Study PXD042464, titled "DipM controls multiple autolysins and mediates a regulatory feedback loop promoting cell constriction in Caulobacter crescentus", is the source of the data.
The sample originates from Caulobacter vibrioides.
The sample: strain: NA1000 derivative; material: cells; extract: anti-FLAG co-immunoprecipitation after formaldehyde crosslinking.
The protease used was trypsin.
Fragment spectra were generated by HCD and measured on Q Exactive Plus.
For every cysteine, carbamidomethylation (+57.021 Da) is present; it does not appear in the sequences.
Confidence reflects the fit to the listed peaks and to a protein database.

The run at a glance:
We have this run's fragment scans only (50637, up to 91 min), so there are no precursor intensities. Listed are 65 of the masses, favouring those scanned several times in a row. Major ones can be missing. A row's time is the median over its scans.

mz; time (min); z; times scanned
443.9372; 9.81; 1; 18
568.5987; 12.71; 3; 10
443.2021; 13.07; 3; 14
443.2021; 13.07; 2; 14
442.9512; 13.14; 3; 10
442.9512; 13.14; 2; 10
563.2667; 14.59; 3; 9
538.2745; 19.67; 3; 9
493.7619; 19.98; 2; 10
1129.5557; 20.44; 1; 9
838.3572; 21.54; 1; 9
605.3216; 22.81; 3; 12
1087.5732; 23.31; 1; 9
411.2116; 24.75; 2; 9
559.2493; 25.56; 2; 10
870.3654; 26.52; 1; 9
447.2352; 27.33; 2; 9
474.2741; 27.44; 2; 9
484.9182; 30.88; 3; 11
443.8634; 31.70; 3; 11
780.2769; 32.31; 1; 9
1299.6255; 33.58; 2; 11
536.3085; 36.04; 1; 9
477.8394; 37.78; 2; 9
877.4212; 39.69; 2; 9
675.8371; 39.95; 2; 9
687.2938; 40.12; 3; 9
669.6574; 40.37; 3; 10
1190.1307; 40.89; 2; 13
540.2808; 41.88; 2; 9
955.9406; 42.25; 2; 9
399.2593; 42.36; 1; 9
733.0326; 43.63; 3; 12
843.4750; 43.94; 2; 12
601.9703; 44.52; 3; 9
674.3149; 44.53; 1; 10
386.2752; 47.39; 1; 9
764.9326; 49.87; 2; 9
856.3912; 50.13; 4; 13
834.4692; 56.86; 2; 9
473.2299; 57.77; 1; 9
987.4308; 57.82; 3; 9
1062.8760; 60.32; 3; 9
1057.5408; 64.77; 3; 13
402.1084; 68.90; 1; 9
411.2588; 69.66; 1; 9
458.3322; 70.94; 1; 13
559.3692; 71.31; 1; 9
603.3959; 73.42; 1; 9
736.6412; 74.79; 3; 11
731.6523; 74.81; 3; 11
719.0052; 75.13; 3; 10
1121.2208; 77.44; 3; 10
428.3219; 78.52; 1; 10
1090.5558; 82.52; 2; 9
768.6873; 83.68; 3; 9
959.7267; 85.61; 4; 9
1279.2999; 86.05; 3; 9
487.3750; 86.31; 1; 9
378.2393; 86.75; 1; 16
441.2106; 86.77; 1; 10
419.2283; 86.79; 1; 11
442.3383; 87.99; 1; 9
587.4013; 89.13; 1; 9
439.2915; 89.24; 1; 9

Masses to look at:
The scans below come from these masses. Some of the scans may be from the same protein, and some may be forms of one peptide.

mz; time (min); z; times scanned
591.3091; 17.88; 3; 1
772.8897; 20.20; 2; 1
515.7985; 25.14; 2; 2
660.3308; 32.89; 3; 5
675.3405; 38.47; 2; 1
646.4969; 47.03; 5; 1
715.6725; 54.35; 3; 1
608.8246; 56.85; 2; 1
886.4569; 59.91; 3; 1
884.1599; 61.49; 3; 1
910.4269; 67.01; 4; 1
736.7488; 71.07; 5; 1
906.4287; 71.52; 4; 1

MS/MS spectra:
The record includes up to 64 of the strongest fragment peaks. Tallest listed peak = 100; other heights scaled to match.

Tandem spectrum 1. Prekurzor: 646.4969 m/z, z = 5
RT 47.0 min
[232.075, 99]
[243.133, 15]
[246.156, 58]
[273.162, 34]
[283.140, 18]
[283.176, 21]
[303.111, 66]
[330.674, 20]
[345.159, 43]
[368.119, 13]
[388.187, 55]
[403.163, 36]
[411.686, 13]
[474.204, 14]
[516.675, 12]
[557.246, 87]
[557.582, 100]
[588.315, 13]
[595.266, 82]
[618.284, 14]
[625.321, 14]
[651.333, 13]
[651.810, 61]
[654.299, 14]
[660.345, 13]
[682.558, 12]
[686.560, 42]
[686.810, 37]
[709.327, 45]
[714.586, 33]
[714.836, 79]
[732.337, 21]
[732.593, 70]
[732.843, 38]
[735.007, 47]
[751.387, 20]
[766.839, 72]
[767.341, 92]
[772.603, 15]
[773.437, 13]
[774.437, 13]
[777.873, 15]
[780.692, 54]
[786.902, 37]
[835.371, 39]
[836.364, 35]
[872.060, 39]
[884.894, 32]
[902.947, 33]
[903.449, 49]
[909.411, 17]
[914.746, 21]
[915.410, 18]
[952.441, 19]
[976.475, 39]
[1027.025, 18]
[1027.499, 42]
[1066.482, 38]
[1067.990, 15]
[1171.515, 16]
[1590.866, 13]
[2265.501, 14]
Rank 1: AACALECIHAYSLVHDDLPAMDDDDVRR
How sure: very high, 99%
Next best: -
Source protein: Dimethylallyltransferase/geranyltranstransferase (CCNA_02150, A0A0H3C9P5)
Annotated peaks:
m/z 273.162: y(4)²⁺
m/z 303.111: b(3)
m/z 330.674: y(5)²⁺
m/z 345.159: internal CAL
m/z 368.119: internal HDD
m/z 388.187: y(6)²⁺
m/z 403.163: internal LEC
m/z 474.204: internal CALE
m/z 557.246: y(14)³⁺
m/z 557.582: y(14)³⁺ M+1
m/z 595.266: y(10)²⁺
m/z 651.810: y(11)²⁺
m/z 660.345: y(5)
m/z 709.327: y(12)²⁺
m/z 735.007: y(19)³⁺
m/z 766.839: y(13)²⁺
m/z 767.341: y(13)²⁺ M+1
m/z 780.692: y(20)³⁺
m/z 835.371: y(14)²⁺
m/z 884.894: y(15)²⁺
m/z 914.746: y(23)³⁺
m/z 952.441: y(24)³⁺
m/z 1066.482: y(18)²⁺
m/z 1171.515: y(10)-H2O

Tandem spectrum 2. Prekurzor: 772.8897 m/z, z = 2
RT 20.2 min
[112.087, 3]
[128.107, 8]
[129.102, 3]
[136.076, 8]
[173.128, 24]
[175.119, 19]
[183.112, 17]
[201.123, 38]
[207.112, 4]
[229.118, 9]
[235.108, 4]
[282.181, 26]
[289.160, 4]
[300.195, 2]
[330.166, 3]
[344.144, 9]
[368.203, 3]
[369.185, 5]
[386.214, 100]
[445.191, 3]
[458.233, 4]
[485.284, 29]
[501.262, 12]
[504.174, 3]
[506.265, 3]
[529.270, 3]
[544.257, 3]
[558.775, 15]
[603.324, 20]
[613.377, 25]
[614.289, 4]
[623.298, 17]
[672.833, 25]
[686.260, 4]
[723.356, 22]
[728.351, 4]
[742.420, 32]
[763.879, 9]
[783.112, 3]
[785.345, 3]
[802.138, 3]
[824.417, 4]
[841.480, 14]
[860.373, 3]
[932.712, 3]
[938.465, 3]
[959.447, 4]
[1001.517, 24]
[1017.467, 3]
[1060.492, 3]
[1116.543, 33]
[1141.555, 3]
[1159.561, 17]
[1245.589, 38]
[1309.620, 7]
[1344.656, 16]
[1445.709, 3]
Rank 1: VTVEDCVEKVPNR
How sure: very high, 99%
Next best: -
Source protein: DNA-directed RNA polymerase subunit omega (rpoZ, B8H618)
Annotated peaks:
m/z 112.087: imm(R-NH3)
m/z 173.128: a(2)
m/z 175.119: y(1)
m/z 183.112: b(2)-H2O
m/z 201.123: b(2)
m/z 229.118: internal VE
m/z 282.181: b(3)-H2O
m/z 289.160: y(2)
m/z 300.195: b(3)
m/z 330.166: internal TVE
m/z 344.144: internal VED
m/z 368.203: y(3)-H2O
m/z 369.185: y(3)-NH3
m/z 386.214: y(3)
m/z 445.191: internal TVED
m/z 485.284: y(4)
m/z 501.262: y(8)²⁺
m/z 504.174: internal VEDC
m/z 544.257: b(5)
m/z 558.775: y(9)²⁺
m/z 613.377: y(5)
m/z 614.289: y(10)-H2O²⁺
m/z 623.298: y(10)²⁺
m/z 672.833: y(11)²⁺
m/z 723.356: y(12)²⁺
m/z 742.420: y(6)
m/z 763.879: parent-H2O²⁺
m/z 785.345: b(7)-H2O
m/z 841.480: y(7)
m/z 1001.517: y(8)
m/z 1060.492: b(9)
m/z 1116.543: y(9)
m/z 1141.555: b(10)-H2O
m/z 1159.561: b(10)
m/z 1245.589: y(10)
m/z 1344.656: y(11)
m/z 1445.709: y(12)

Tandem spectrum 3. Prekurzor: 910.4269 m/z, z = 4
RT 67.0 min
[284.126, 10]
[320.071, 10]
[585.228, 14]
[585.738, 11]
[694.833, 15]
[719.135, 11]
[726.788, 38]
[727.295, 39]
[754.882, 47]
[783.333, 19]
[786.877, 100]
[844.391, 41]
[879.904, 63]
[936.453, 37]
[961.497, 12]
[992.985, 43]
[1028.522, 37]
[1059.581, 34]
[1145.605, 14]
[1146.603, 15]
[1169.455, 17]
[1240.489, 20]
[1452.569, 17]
Rank 1: VDEHTEAEEEAETLALLADPSHMQM[Oxidation]SELELVR
How sure: low, 60%
Next best: VDEHTEAEEEAETLALLADPSHM[Oxidation]QMSELELVR (very low, 25%)
Source protein: DNA-directed RNA polymerase subunit omega (rpoZ, B8H618)
Annotated peaks for the leading candidate:
m/z 585.228: b(10)²⁺
m/z 694.833: y(11)²⁺
m/z 726.788: b(13)-H2O²⁺
m/z 727.295: b(13)-H2O²⁺ M+1
m/z 754.882: y(13)-CH4SO²⁺
m/z 783.333: b(14)-H2O²⁺
m/z 786.877: y(13)²⁺
m/z 844.391: y(14)²⁺
m/z 879.904: y(15)²⁺
m/z 936.453: y(16)²⁺
m/z 992.985: y(17)²⁺
m/z 1028.522: y(18)²⁺
m/z 1169.455: b(10)
m/z 1240.489: b(11)
m/z 1452.569: b(13)-H2O

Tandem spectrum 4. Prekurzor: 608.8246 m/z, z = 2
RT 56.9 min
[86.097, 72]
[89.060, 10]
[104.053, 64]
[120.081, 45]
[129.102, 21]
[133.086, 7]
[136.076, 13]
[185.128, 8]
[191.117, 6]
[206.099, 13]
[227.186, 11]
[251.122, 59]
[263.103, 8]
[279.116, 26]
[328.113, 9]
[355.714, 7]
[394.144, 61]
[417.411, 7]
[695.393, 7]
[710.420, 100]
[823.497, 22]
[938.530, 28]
Rank 1: MFDLPERPVL
How sure: moderate, 70%
Next best: -
Source protein: Dimethylallyltransferase/geranyltranstransferase (CCNA_02150, A0A0H3C9P5), if the peptide is right
Annotated peaks:
m/z 86.097: imm(L/I)
m/z 104.053: imm(M)
m/z 120.081: imm(F)
m/z 251.122: a(2)
m/z 263.103: internal FD
m/z 279.116: b(2)
m/z 355.714: y(6)²⁺
m/z 394.144: b(3)
m/z 710.420: y(6)
m/z 823.497: y(7)
m/z 938.530: y(8)

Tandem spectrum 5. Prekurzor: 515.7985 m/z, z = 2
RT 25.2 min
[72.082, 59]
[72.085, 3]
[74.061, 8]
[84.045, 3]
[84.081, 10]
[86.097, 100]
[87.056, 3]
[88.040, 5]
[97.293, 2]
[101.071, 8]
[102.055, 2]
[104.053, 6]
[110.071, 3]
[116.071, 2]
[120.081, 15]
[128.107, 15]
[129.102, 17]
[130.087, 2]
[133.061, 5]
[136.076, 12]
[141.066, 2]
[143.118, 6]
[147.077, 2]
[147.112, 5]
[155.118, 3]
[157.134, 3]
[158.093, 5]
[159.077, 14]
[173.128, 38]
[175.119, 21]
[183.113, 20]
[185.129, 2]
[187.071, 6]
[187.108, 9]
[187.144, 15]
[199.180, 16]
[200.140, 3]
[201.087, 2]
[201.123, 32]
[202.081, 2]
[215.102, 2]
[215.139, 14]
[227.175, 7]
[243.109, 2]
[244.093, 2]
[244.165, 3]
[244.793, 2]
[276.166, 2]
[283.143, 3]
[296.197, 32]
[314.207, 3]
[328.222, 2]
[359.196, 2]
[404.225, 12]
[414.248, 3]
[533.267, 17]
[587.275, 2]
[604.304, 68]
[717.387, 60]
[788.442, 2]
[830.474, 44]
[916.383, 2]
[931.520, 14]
Rank 1: VTLLAEQTR
How sure: very high, 99%
Next best: -
Source protein: Dimethylallyltransferase/geranyltranstransferase (CCNA_02150, A0A0H3C9P5)
Annotated peaks:
m/z 72.082: imm(V)
m/z 74.061: imm(T)
m/z 84.045: imm(E-H2O)
m/z 86.097: imm(L/I)
m/z 101.071: imm(Q)
m/z 102.055: imm(E)
m/z 157.134: internal LA-CO
m/z 158.093: y(1)-NH3
m/z 173.128: a(2)
m/z 175.119: y(1)
m/z 183.113: b(2)-H2O
m/z 185.129: internal LA
m/z 187.144: internal TL-CO
m/z 199.180: internal LL-CO
m/z 201.087: internal AE
m/z 201.123: b(2)
m/z 215.139: internal TL
m/z 227.175: internal LL
m/z 276.166: y(2)
m/z 296.197: b(3)-H2O
m/z 314.207: b(3)
m/z 328.222: internal TLL
m/z 359.196: y(6)²⁺
m/z 404.225: y(3)
m/z 533.267: y(4)
m/z 587.275: y(5)-NH3
m/z 604.304: y(5)
m/z 717.387: y(6)
m/z 830.474: y(7)
m/z 931.520: y(8)

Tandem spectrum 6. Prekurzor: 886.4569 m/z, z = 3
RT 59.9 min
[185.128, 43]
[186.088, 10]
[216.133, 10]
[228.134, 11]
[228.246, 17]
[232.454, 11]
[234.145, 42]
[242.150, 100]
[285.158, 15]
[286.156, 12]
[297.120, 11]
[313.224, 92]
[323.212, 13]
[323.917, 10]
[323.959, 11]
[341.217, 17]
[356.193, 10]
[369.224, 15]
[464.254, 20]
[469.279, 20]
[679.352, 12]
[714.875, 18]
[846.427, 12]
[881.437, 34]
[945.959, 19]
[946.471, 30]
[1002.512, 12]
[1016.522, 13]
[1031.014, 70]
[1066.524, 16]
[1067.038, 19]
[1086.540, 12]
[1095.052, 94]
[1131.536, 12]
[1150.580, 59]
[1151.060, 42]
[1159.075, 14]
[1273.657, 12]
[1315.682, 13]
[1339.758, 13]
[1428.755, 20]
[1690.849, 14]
Rank 1: LAGVQGAGLEAFDLAIDRPSPDMVSK
How sure: very high, 99%
Next best: -
Source protein: Nicotinate-nucleotide--dimethylbenzimidazole phosphoribosyltransferase (CCNA_01367, A0A0H3C745)
Annotated peaks:
m/z 185.128: b(2)
m/z 186.088: internal QG
m/z 216.133: y(2)-H2O
m/z 228.134: internal VQ
m/z 234.145: y(2)
m/z 242.150: b(3)
m/z 285.158: internal GVQ
m/z 313.224: a(4)
m/z 323.212: b(4)-H2O
m/z 341.217: b(4)
m/z 356.193: internal AGVQ
m/z 464.254: y(4)
m/z 469.279: b(5)
m/z 714.875: y(13)²⁺
m/z 881.437: y(16)²⁺
m/z 945.959: y(17)²⁺
m/z 1002.512: y(18)²⁺
m/z 1016.522: y(9)
m/z 1031.014: y(19)²⁺
m/z 1066.524: y(20)²⁺
m/z 1086.540: y(21)-NH3²⁺
m/z 1095.052: y(21)²⁺
m/z 1131.536: y(10)
m/z 1150.580: y(22)-NH3²⁺
m/z 1159.075: y(22)²⁺
m/z 1315.682: y(12)
m/z 1428.755: y(13)
m/z 1690.849: y(15)

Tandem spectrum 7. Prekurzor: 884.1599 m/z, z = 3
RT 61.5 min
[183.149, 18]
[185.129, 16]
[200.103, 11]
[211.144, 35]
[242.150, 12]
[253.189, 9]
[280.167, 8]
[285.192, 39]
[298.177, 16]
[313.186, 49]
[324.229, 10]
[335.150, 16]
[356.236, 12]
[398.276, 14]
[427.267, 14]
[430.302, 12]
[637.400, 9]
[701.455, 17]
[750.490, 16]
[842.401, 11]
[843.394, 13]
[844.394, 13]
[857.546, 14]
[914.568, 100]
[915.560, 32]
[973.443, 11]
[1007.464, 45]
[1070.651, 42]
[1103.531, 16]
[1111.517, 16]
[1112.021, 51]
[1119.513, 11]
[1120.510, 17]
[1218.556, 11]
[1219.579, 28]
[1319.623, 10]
Rank 1: LGKQPLLSLGAEDEEGVGGVSALALVK
How sure: high, 90%
Next best: -
Source protein: Nicotinate-nucleotide--dimethylbenzimidazole phosphoribosyltransferase (CCNA_01367, A0A0H3C745)
Annotated peaks:
m/z 242.150: internal LGA
m/z 313.186: internal VGGV
m/z 324.229: internal PLL
m/z 427.267: b(4)
m/z 430.302: y(4)
m/z 637.400: b(6)
m/z 701.455: y(7)
m/z 750.490: b(7)
m/z 857.546: y(9)
m/z 914.568: y(10)
m/z 1070.651: y(12)

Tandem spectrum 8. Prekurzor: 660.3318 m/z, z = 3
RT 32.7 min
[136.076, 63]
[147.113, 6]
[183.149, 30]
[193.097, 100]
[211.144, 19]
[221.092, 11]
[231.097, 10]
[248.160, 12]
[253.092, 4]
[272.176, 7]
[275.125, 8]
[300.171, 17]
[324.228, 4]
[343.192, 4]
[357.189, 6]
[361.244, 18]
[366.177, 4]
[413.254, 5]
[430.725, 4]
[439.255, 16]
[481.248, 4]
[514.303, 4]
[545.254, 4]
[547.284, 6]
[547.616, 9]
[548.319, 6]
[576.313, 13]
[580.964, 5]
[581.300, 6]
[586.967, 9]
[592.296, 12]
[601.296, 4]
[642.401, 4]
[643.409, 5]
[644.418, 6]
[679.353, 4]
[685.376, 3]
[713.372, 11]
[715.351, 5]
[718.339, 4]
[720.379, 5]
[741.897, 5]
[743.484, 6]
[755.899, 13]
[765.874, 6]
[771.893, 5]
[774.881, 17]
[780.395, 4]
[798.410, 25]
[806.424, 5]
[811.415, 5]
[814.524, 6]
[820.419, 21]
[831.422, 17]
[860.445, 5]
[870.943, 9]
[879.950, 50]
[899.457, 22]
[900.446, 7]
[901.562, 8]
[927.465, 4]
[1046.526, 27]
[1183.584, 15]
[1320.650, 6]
Rank 1: unidentified

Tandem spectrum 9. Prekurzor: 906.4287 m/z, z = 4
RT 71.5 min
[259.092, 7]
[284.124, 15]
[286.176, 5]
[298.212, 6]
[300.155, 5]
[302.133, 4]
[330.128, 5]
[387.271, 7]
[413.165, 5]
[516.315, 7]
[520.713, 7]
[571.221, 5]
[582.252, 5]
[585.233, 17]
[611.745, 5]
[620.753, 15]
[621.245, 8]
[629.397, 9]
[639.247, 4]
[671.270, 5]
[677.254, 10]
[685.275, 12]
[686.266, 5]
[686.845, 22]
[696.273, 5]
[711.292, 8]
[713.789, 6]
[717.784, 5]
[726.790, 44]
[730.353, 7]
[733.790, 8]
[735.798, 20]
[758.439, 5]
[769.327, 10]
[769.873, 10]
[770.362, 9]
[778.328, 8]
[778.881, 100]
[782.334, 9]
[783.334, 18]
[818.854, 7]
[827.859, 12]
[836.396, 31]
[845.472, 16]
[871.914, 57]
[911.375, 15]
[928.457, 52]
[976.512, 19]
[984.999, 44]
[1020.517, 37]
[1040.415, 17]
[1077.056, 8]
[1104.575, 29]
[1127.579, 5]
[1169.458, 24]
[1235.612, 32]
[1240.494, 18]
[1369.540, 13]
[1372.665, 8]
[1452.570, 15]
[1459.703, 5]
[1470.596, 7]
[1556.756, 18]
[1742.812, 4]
Rank 1: VDEHTEAEEEAETLALLADPSHMQMSELELVR
How sure: very high, 99%
Next best: -
Source protein: DNA-directed RNA polymerase subunit omega (rpoZ, B8H618)
Annotated peaks:
m/z 259.092: internal EE
m/z 284.124: internal ADP
m/z 286.176: internal TLA
m/z 298.212: internal LAL
m/z 300.155: internal LAD
m/z 302.133: internal TEA
m/z 330.128: internal EAE
m/z 387.271: y(3)
m/z 516.315: y(4)
m/z 520.713: b(9)²⁺
m/z 582.252: b(5)
m/z 585.233: b(10)²⁺
m/z 611.745: b(11)-H2O²⁺
m/z 620.753: b(11)²⁺
m/z 629.397: y(5)
m/z 685.275: b(12)²⁺
m/z 686.845: y(11)²⁺
m/z 711.292: b(6)
m/z 726.790: b(13)-H2O²⁺
m/z 730.353: y(12)²⁺
m/z 735.798: b(13)²⁺
m/z 758.439: y(6)
m/z 769.873: y(13)-H2O²⁺
m/z 770.362: y(13)-NH3²⁺
m/z 778.881: y(13)²⁺
m/z 782.334: b(7)
m/z 783.334: b(14)-H2O²⁺
m/z 818.854: b(15)-H2O²⁺
m/z 827.859: b(15)²⁺
m/z 836.396: y(14)²⁺
m/z 845.472: y(7)
m/z 871.914: y(15)²⁺
m/z 911.375: b(8)
m/z 928.457: y(16)²⁺
m/z 976.512: y(8)
m/z 984.999: y(17)²⁺
m/z 1020.517: y(18)²⁺
m/z 1040.415: b(9)
m/z 1077.056: y(19)²⁺
m/z 1104.575: y(9)
m/z 1127.579: y(20)²⁺
m/z 1169.458: b(10)
m/z 1235.612: y(10)
m/z 1240.494: b(11)
m/z 1369.540: b(12)
m/z 1372.665: y(11)
m/z 1452.570: b(13)-H2O
m/z 1459.703: y(12)
m/z 1470.596: b(13)
m/z 1556.756: y(13)
m/z 1742.812: y(15)

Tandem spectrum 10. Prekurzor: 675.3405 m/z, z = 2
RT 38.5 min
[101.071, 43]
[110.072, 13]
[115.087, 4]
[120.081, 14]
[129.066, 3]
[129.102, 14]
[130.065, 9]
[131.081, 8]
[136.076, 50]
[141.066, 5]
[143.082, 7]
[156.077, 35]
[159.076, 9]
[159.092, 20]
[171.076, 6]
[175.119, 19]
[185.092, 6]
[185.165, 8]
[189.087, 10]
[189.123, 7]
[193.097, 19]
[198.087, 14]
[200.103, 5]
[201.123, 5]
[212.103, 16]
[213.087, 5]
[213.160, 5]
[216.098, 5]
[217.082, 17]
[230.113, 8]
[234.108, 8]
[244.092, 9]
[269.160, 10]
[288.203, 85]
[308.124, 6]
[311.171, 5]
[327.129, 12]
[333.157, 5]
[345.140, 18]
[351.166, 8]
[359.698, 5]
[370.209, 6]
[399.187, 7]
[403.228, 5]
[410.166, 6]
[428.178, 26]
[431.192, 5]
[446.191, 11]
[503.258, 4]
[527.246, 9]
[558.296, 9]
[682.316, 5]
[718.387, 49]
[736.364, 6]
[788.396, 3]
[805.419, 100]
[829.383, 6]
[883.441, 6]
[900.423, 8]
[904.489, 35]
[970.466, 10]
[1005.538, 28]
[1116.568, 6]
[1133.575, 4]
Rank 1: TDQTVSPFADIR
How sure: very high, 99%
Next best: -
Source protein: Nicotinate-nucleotide--dimethylbenzimidazole phosphoribosyltransferase (CCNA_01367, A0A0H3C745)
Annotated peaks:
m/z 101.071: imm(Q)
m/z 120.081: imm(F)
m/z 175.119: y(1)
m/z 185.092: internal SP
m/z 189.087: a(2)
m/z 201.123: internal TV
m/z 212.103: internal QT-H2O
m/z 216.098: internal DQ-CO
m/z 217.082: b(2)
m/z 230.113: internal QT
m/z 244.092: internal DQ
m/z 288.203: y(2)
m/z 327.129: b(3)-H2O
m/z 345.140: b(3)
m/z 359.698: y(6)²⁺
m/z 403.228: y(3)
m/z 428.178: b(4)-H2O
m/z 431.192: internal PFAD
m/z 446.191: b(4)
m/z 527.246: b(5)-H2O
m/z 558.296: y(10)-H2O²⁺
m/z 718.387: y(6)
m/z 788.396: y(7)-NH3
m/z 805.419: y(7)
m/z 904.489: y(8)
m/z 1005.538: y(9)
m/z 1116.568: y(10)-NH3

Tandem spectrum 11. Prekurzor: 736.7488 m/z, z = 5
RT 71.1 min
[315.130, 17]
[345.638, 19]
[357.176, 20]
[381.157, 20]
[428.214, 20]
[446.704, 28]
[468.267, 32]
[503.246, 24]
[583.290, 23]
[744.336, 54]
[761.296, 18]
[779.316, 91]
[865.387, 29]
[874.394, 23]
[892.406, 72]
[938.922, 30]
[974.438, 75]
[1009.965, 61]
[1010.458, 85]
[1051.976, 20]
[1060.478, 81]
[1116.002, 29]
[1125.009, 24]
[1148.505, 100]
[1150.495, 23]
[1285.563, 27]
Rank 1: QYDEATAILAGDALQTAAFEIMAHPDTHDDGHVR
How sure: high, 90%
Next best: -
Source protein: Dimethylallyltransferase/geranyltranstransferase (CCNA_02150, A0A0H3C9P5)
Annotated peaks:
m/z 315.130: internal AGDA
m/z 357.176: internal LAGD
m/z 428.214: internal DALQ
m/z 468.267: y(4)
m/z 583.290: y(5)
m/z 744.336: y(13)²⁺
m/z 761.296: b(7)-H2O
m/z 779.316: b(7)
m/z 865.387: y(15)²⁺
m/z 874.394: b(8)-H2O
m/z 892.406: b(8)
m/z 938.922: y(16)²⁺
m/z 974.438: y(17)²⁺
m/z 1009.965: y(18)²⁺
m/z 1010.458: y(18)²⁺ M+1
m/z 1051.976: y(19)-NH3²⁺
m/z 1060.478: y(19)²⁺
m/z 1116.002: y(20)-NH3²⁺
m/z 1148.505: y(10)
m/z 1285.563: y(11)

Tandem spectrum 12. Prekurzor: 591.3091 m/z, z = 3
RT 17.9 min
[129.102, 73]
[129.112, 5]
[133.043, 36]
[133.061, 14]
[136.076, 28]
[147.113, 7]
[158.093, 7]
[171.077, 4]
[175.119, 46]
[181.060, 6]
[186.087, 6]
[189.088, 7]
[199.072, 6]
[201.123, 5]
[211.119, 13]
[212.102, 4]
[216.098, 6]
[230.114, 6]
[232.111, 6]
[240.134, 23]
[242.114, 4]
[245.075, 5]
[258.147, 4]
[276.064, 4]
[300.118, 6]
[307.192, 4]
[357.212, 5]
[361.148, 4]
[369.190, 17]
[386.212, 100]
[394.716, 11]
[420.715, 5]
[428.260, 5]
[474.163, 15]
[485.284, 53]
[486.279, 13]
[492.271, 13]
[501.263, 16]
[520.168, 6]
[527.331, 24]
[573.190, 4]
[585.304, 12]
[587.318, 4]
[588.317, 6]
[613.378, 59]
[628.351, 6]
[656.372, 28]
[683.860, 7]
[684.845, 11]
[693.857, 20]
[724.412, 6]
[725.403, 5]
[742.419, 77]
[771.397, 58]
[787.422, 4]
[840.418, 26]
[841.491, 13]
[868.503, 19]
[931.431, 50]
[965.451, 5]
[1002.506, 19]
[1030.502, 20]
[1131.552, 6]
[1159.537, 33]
Against scan 2, the neutral mass is about 227.14 Da heavier. Shared peaks include scan 2's y(1), y(3), y(4), y(5), y(6), y(7) and y(8)²⁺. Shifted by that mass: that scan's b(2) to 428.260 (b(4) here), b(3) to 527.331 (b(5) here), b(5) to 771.397 (b(7) here).
Rank 1: ARVTVEDCVEKVPNR
How sure: very high, 99%
Next best: -
Source protein: DNA-directed RNA polymerase subunit omega (rpoZ, B8H618)
Annotated peaks:
m/z 129.112: imm(R)
m/z 133.043: imm(C(cam))
m/z 158.093: y(1)-NH3
m/z 175.119: y(1)
m/z 201.123: internal VT
m/z 211.119: b(2)-NH3
m/z 212.102: internal PN
m/z 240.134: internal EK-H2O
m/z 245.075: internal ED
m/z 258.147: internal EK
m/z 276.064: internal DC
m/z 307.192: y(5)²⁺
m/z 357.212: internal VEK
m/z 369.190: y(3)-NH3
m/z 386.212: y(3)
m/z 428.260: b(4)
m/z 485.284: y(4)
m/z 501.263: y(8)²⁺
m/z 527.331: b(5)
m/z 585.304: parent-H2O³⁺
m/z 613.378: y(5)
m/z 656.372: b(6)
m/z 684.845: b(12)-H2O²⁺
m/z 693.857: b(12)²⁺
m/z 724.412: y(6)-H2O
m/z 725.403: y(6)-NH3
m/z 742.419: y(6)
m/z 771.397: b(7)
m/z 841.491: y(7)
m/z 931.431: b(8)
m/z 1002.506: a(9)
m/z 1030.502: b(9)
m/z 1131.552: a(10)
m/z 1159.537: b(10)

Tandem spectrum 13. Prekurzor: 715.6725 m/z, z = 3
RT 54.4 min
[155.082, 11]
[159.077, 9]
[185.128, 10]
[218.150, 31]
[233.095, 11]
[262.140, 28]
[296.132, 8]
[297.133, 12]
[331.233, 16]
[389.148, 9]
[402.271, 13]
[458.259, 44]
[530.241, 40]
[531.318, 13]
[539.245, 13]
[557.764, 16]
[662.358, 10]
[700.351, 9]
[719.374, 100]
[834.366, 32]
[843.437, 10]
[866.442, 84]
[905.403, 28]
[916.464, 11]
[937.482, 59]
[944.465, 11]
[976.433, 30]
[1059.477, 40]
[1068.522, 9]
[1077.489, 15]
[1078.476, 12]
Rank 1: ASMSEKEAAATMAFGMEALAK
How sure: very high, 99%
Next best: -
Source protein: Nicotinate-nucleotide--dimethylbenzimidazole phosphoribosyltransferase (CCNA_01367, A0A0H3C745)
Annotated peaks:
m/z 159.077: b(2)
m/z 185.128: internal AL
m/z 218.150: y(2)
m/z 233.095: internal TM
m/z 331.233: y(3)
m/z 389.148: internal GMEA
m/z 402.271: y(4)
m/z 530.241: b(11)-H2O²⁺
m/z 531.318: y(5)
m/z 539.245: b(11)²⁺
m/z 662.358: y(6)
m/z 719.374: y(7)
m/z 834.366: b(8)
m/z 866.442: y(8)
m/z 905.403: b(9)
m/z 937.482: y(9)
m/z 976.433: b(10)
m/z 1059.477: b(11)-H2O
m/z 1068.522: y(10)
m/z 1077.489: b(11)

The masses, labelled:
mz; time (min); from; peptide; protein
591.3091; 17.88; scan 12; ARVTVEDCVEKVPNR; rpoZ
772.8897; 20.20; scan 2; VTVEDCVEKVPNR; rpoZ
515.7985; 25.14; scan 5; VTLLAEQTR; Dimethylallyltransferase/geranyltranstransferase (A0A0H3C9P5)
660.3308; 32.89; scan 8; not assigned; -
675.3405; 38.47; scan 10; TDQTVSPFADIR; Nicotinate-nucleotide--dimethylbenzimidazole phosphoribosyltransferase (A0A0H3C745)
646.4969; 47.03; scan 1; AACALECIHAYSLVHDDLPAMDDDDVRR; Dimethylallyltransferase/geranyltranstransferase (A0A0H3C9P5)
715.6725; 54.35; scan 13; ASMSEKEAAATMAFGMEALAK; Nicotinate-nucleotide--dimethylbenzimidazole phosphoribosyltransferase (A0A0H3C745)
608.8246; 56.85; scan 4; MFDLPERPVL (uncertain); Dimethylallyltransferase/geranyltranstransferase (A0A0H3C9P5), if the peptide is right
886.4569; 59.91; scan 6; LAGVQGAGLEAFDLAIDRPSPDMVSK; Nicotinate-nucleotide--dimethylbenzimidazole phosphoribosyltransferase (A0A0H3C745)
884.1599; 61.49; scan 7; LGKQPLLSLGAEDEEGVGGVSALALVK; Nicotinate-nucleotide--dimethylbenzimidazole phosphoribosyltransferase (A0A0H3C745)
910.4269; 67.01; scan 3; VDEHTEAEEEAETLALLADPSHMQM[Oxidation]SELELVR (site uncertain); rpoZ
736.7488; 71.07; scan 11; QYDEATAILAGDALQTAAFEIMAHPDTHDDGHVR; Dimethylallyltransferase/geranyltranstransferase (A0A0H3C9P5)
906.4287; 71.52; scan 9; VDEHTEAEEEAETLALLADPSHMQMSELELVR; rpoZ

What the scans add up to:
- Scans 1, 5 and 11: 3 peptides of Dimethylallyltransferase/geranyltranstransferase (CCNA_02150, A0A0H3C9P5). These scans cover residues 70-97, 105-138 and 261-269 of its 294 residues. Scan 4 may belong here too.
- Scans 2, 3, 9 and 12: 3 peptides of DNA-directed RNA polymerase subunit omega (rpoZ, B8H618). These scans cover residues 2-16 and 74-105 of its 119 residues.
- Scans 6, 7, 10 and 13: 4 peptides of Nicotinate-nucleotide--dimethylbenzimidazole phosphoribosyltransferase (CCNA_01367, A0A0H3C745). These scans cover residues 2-13, 90-136 and 264-290 of its 296 residues.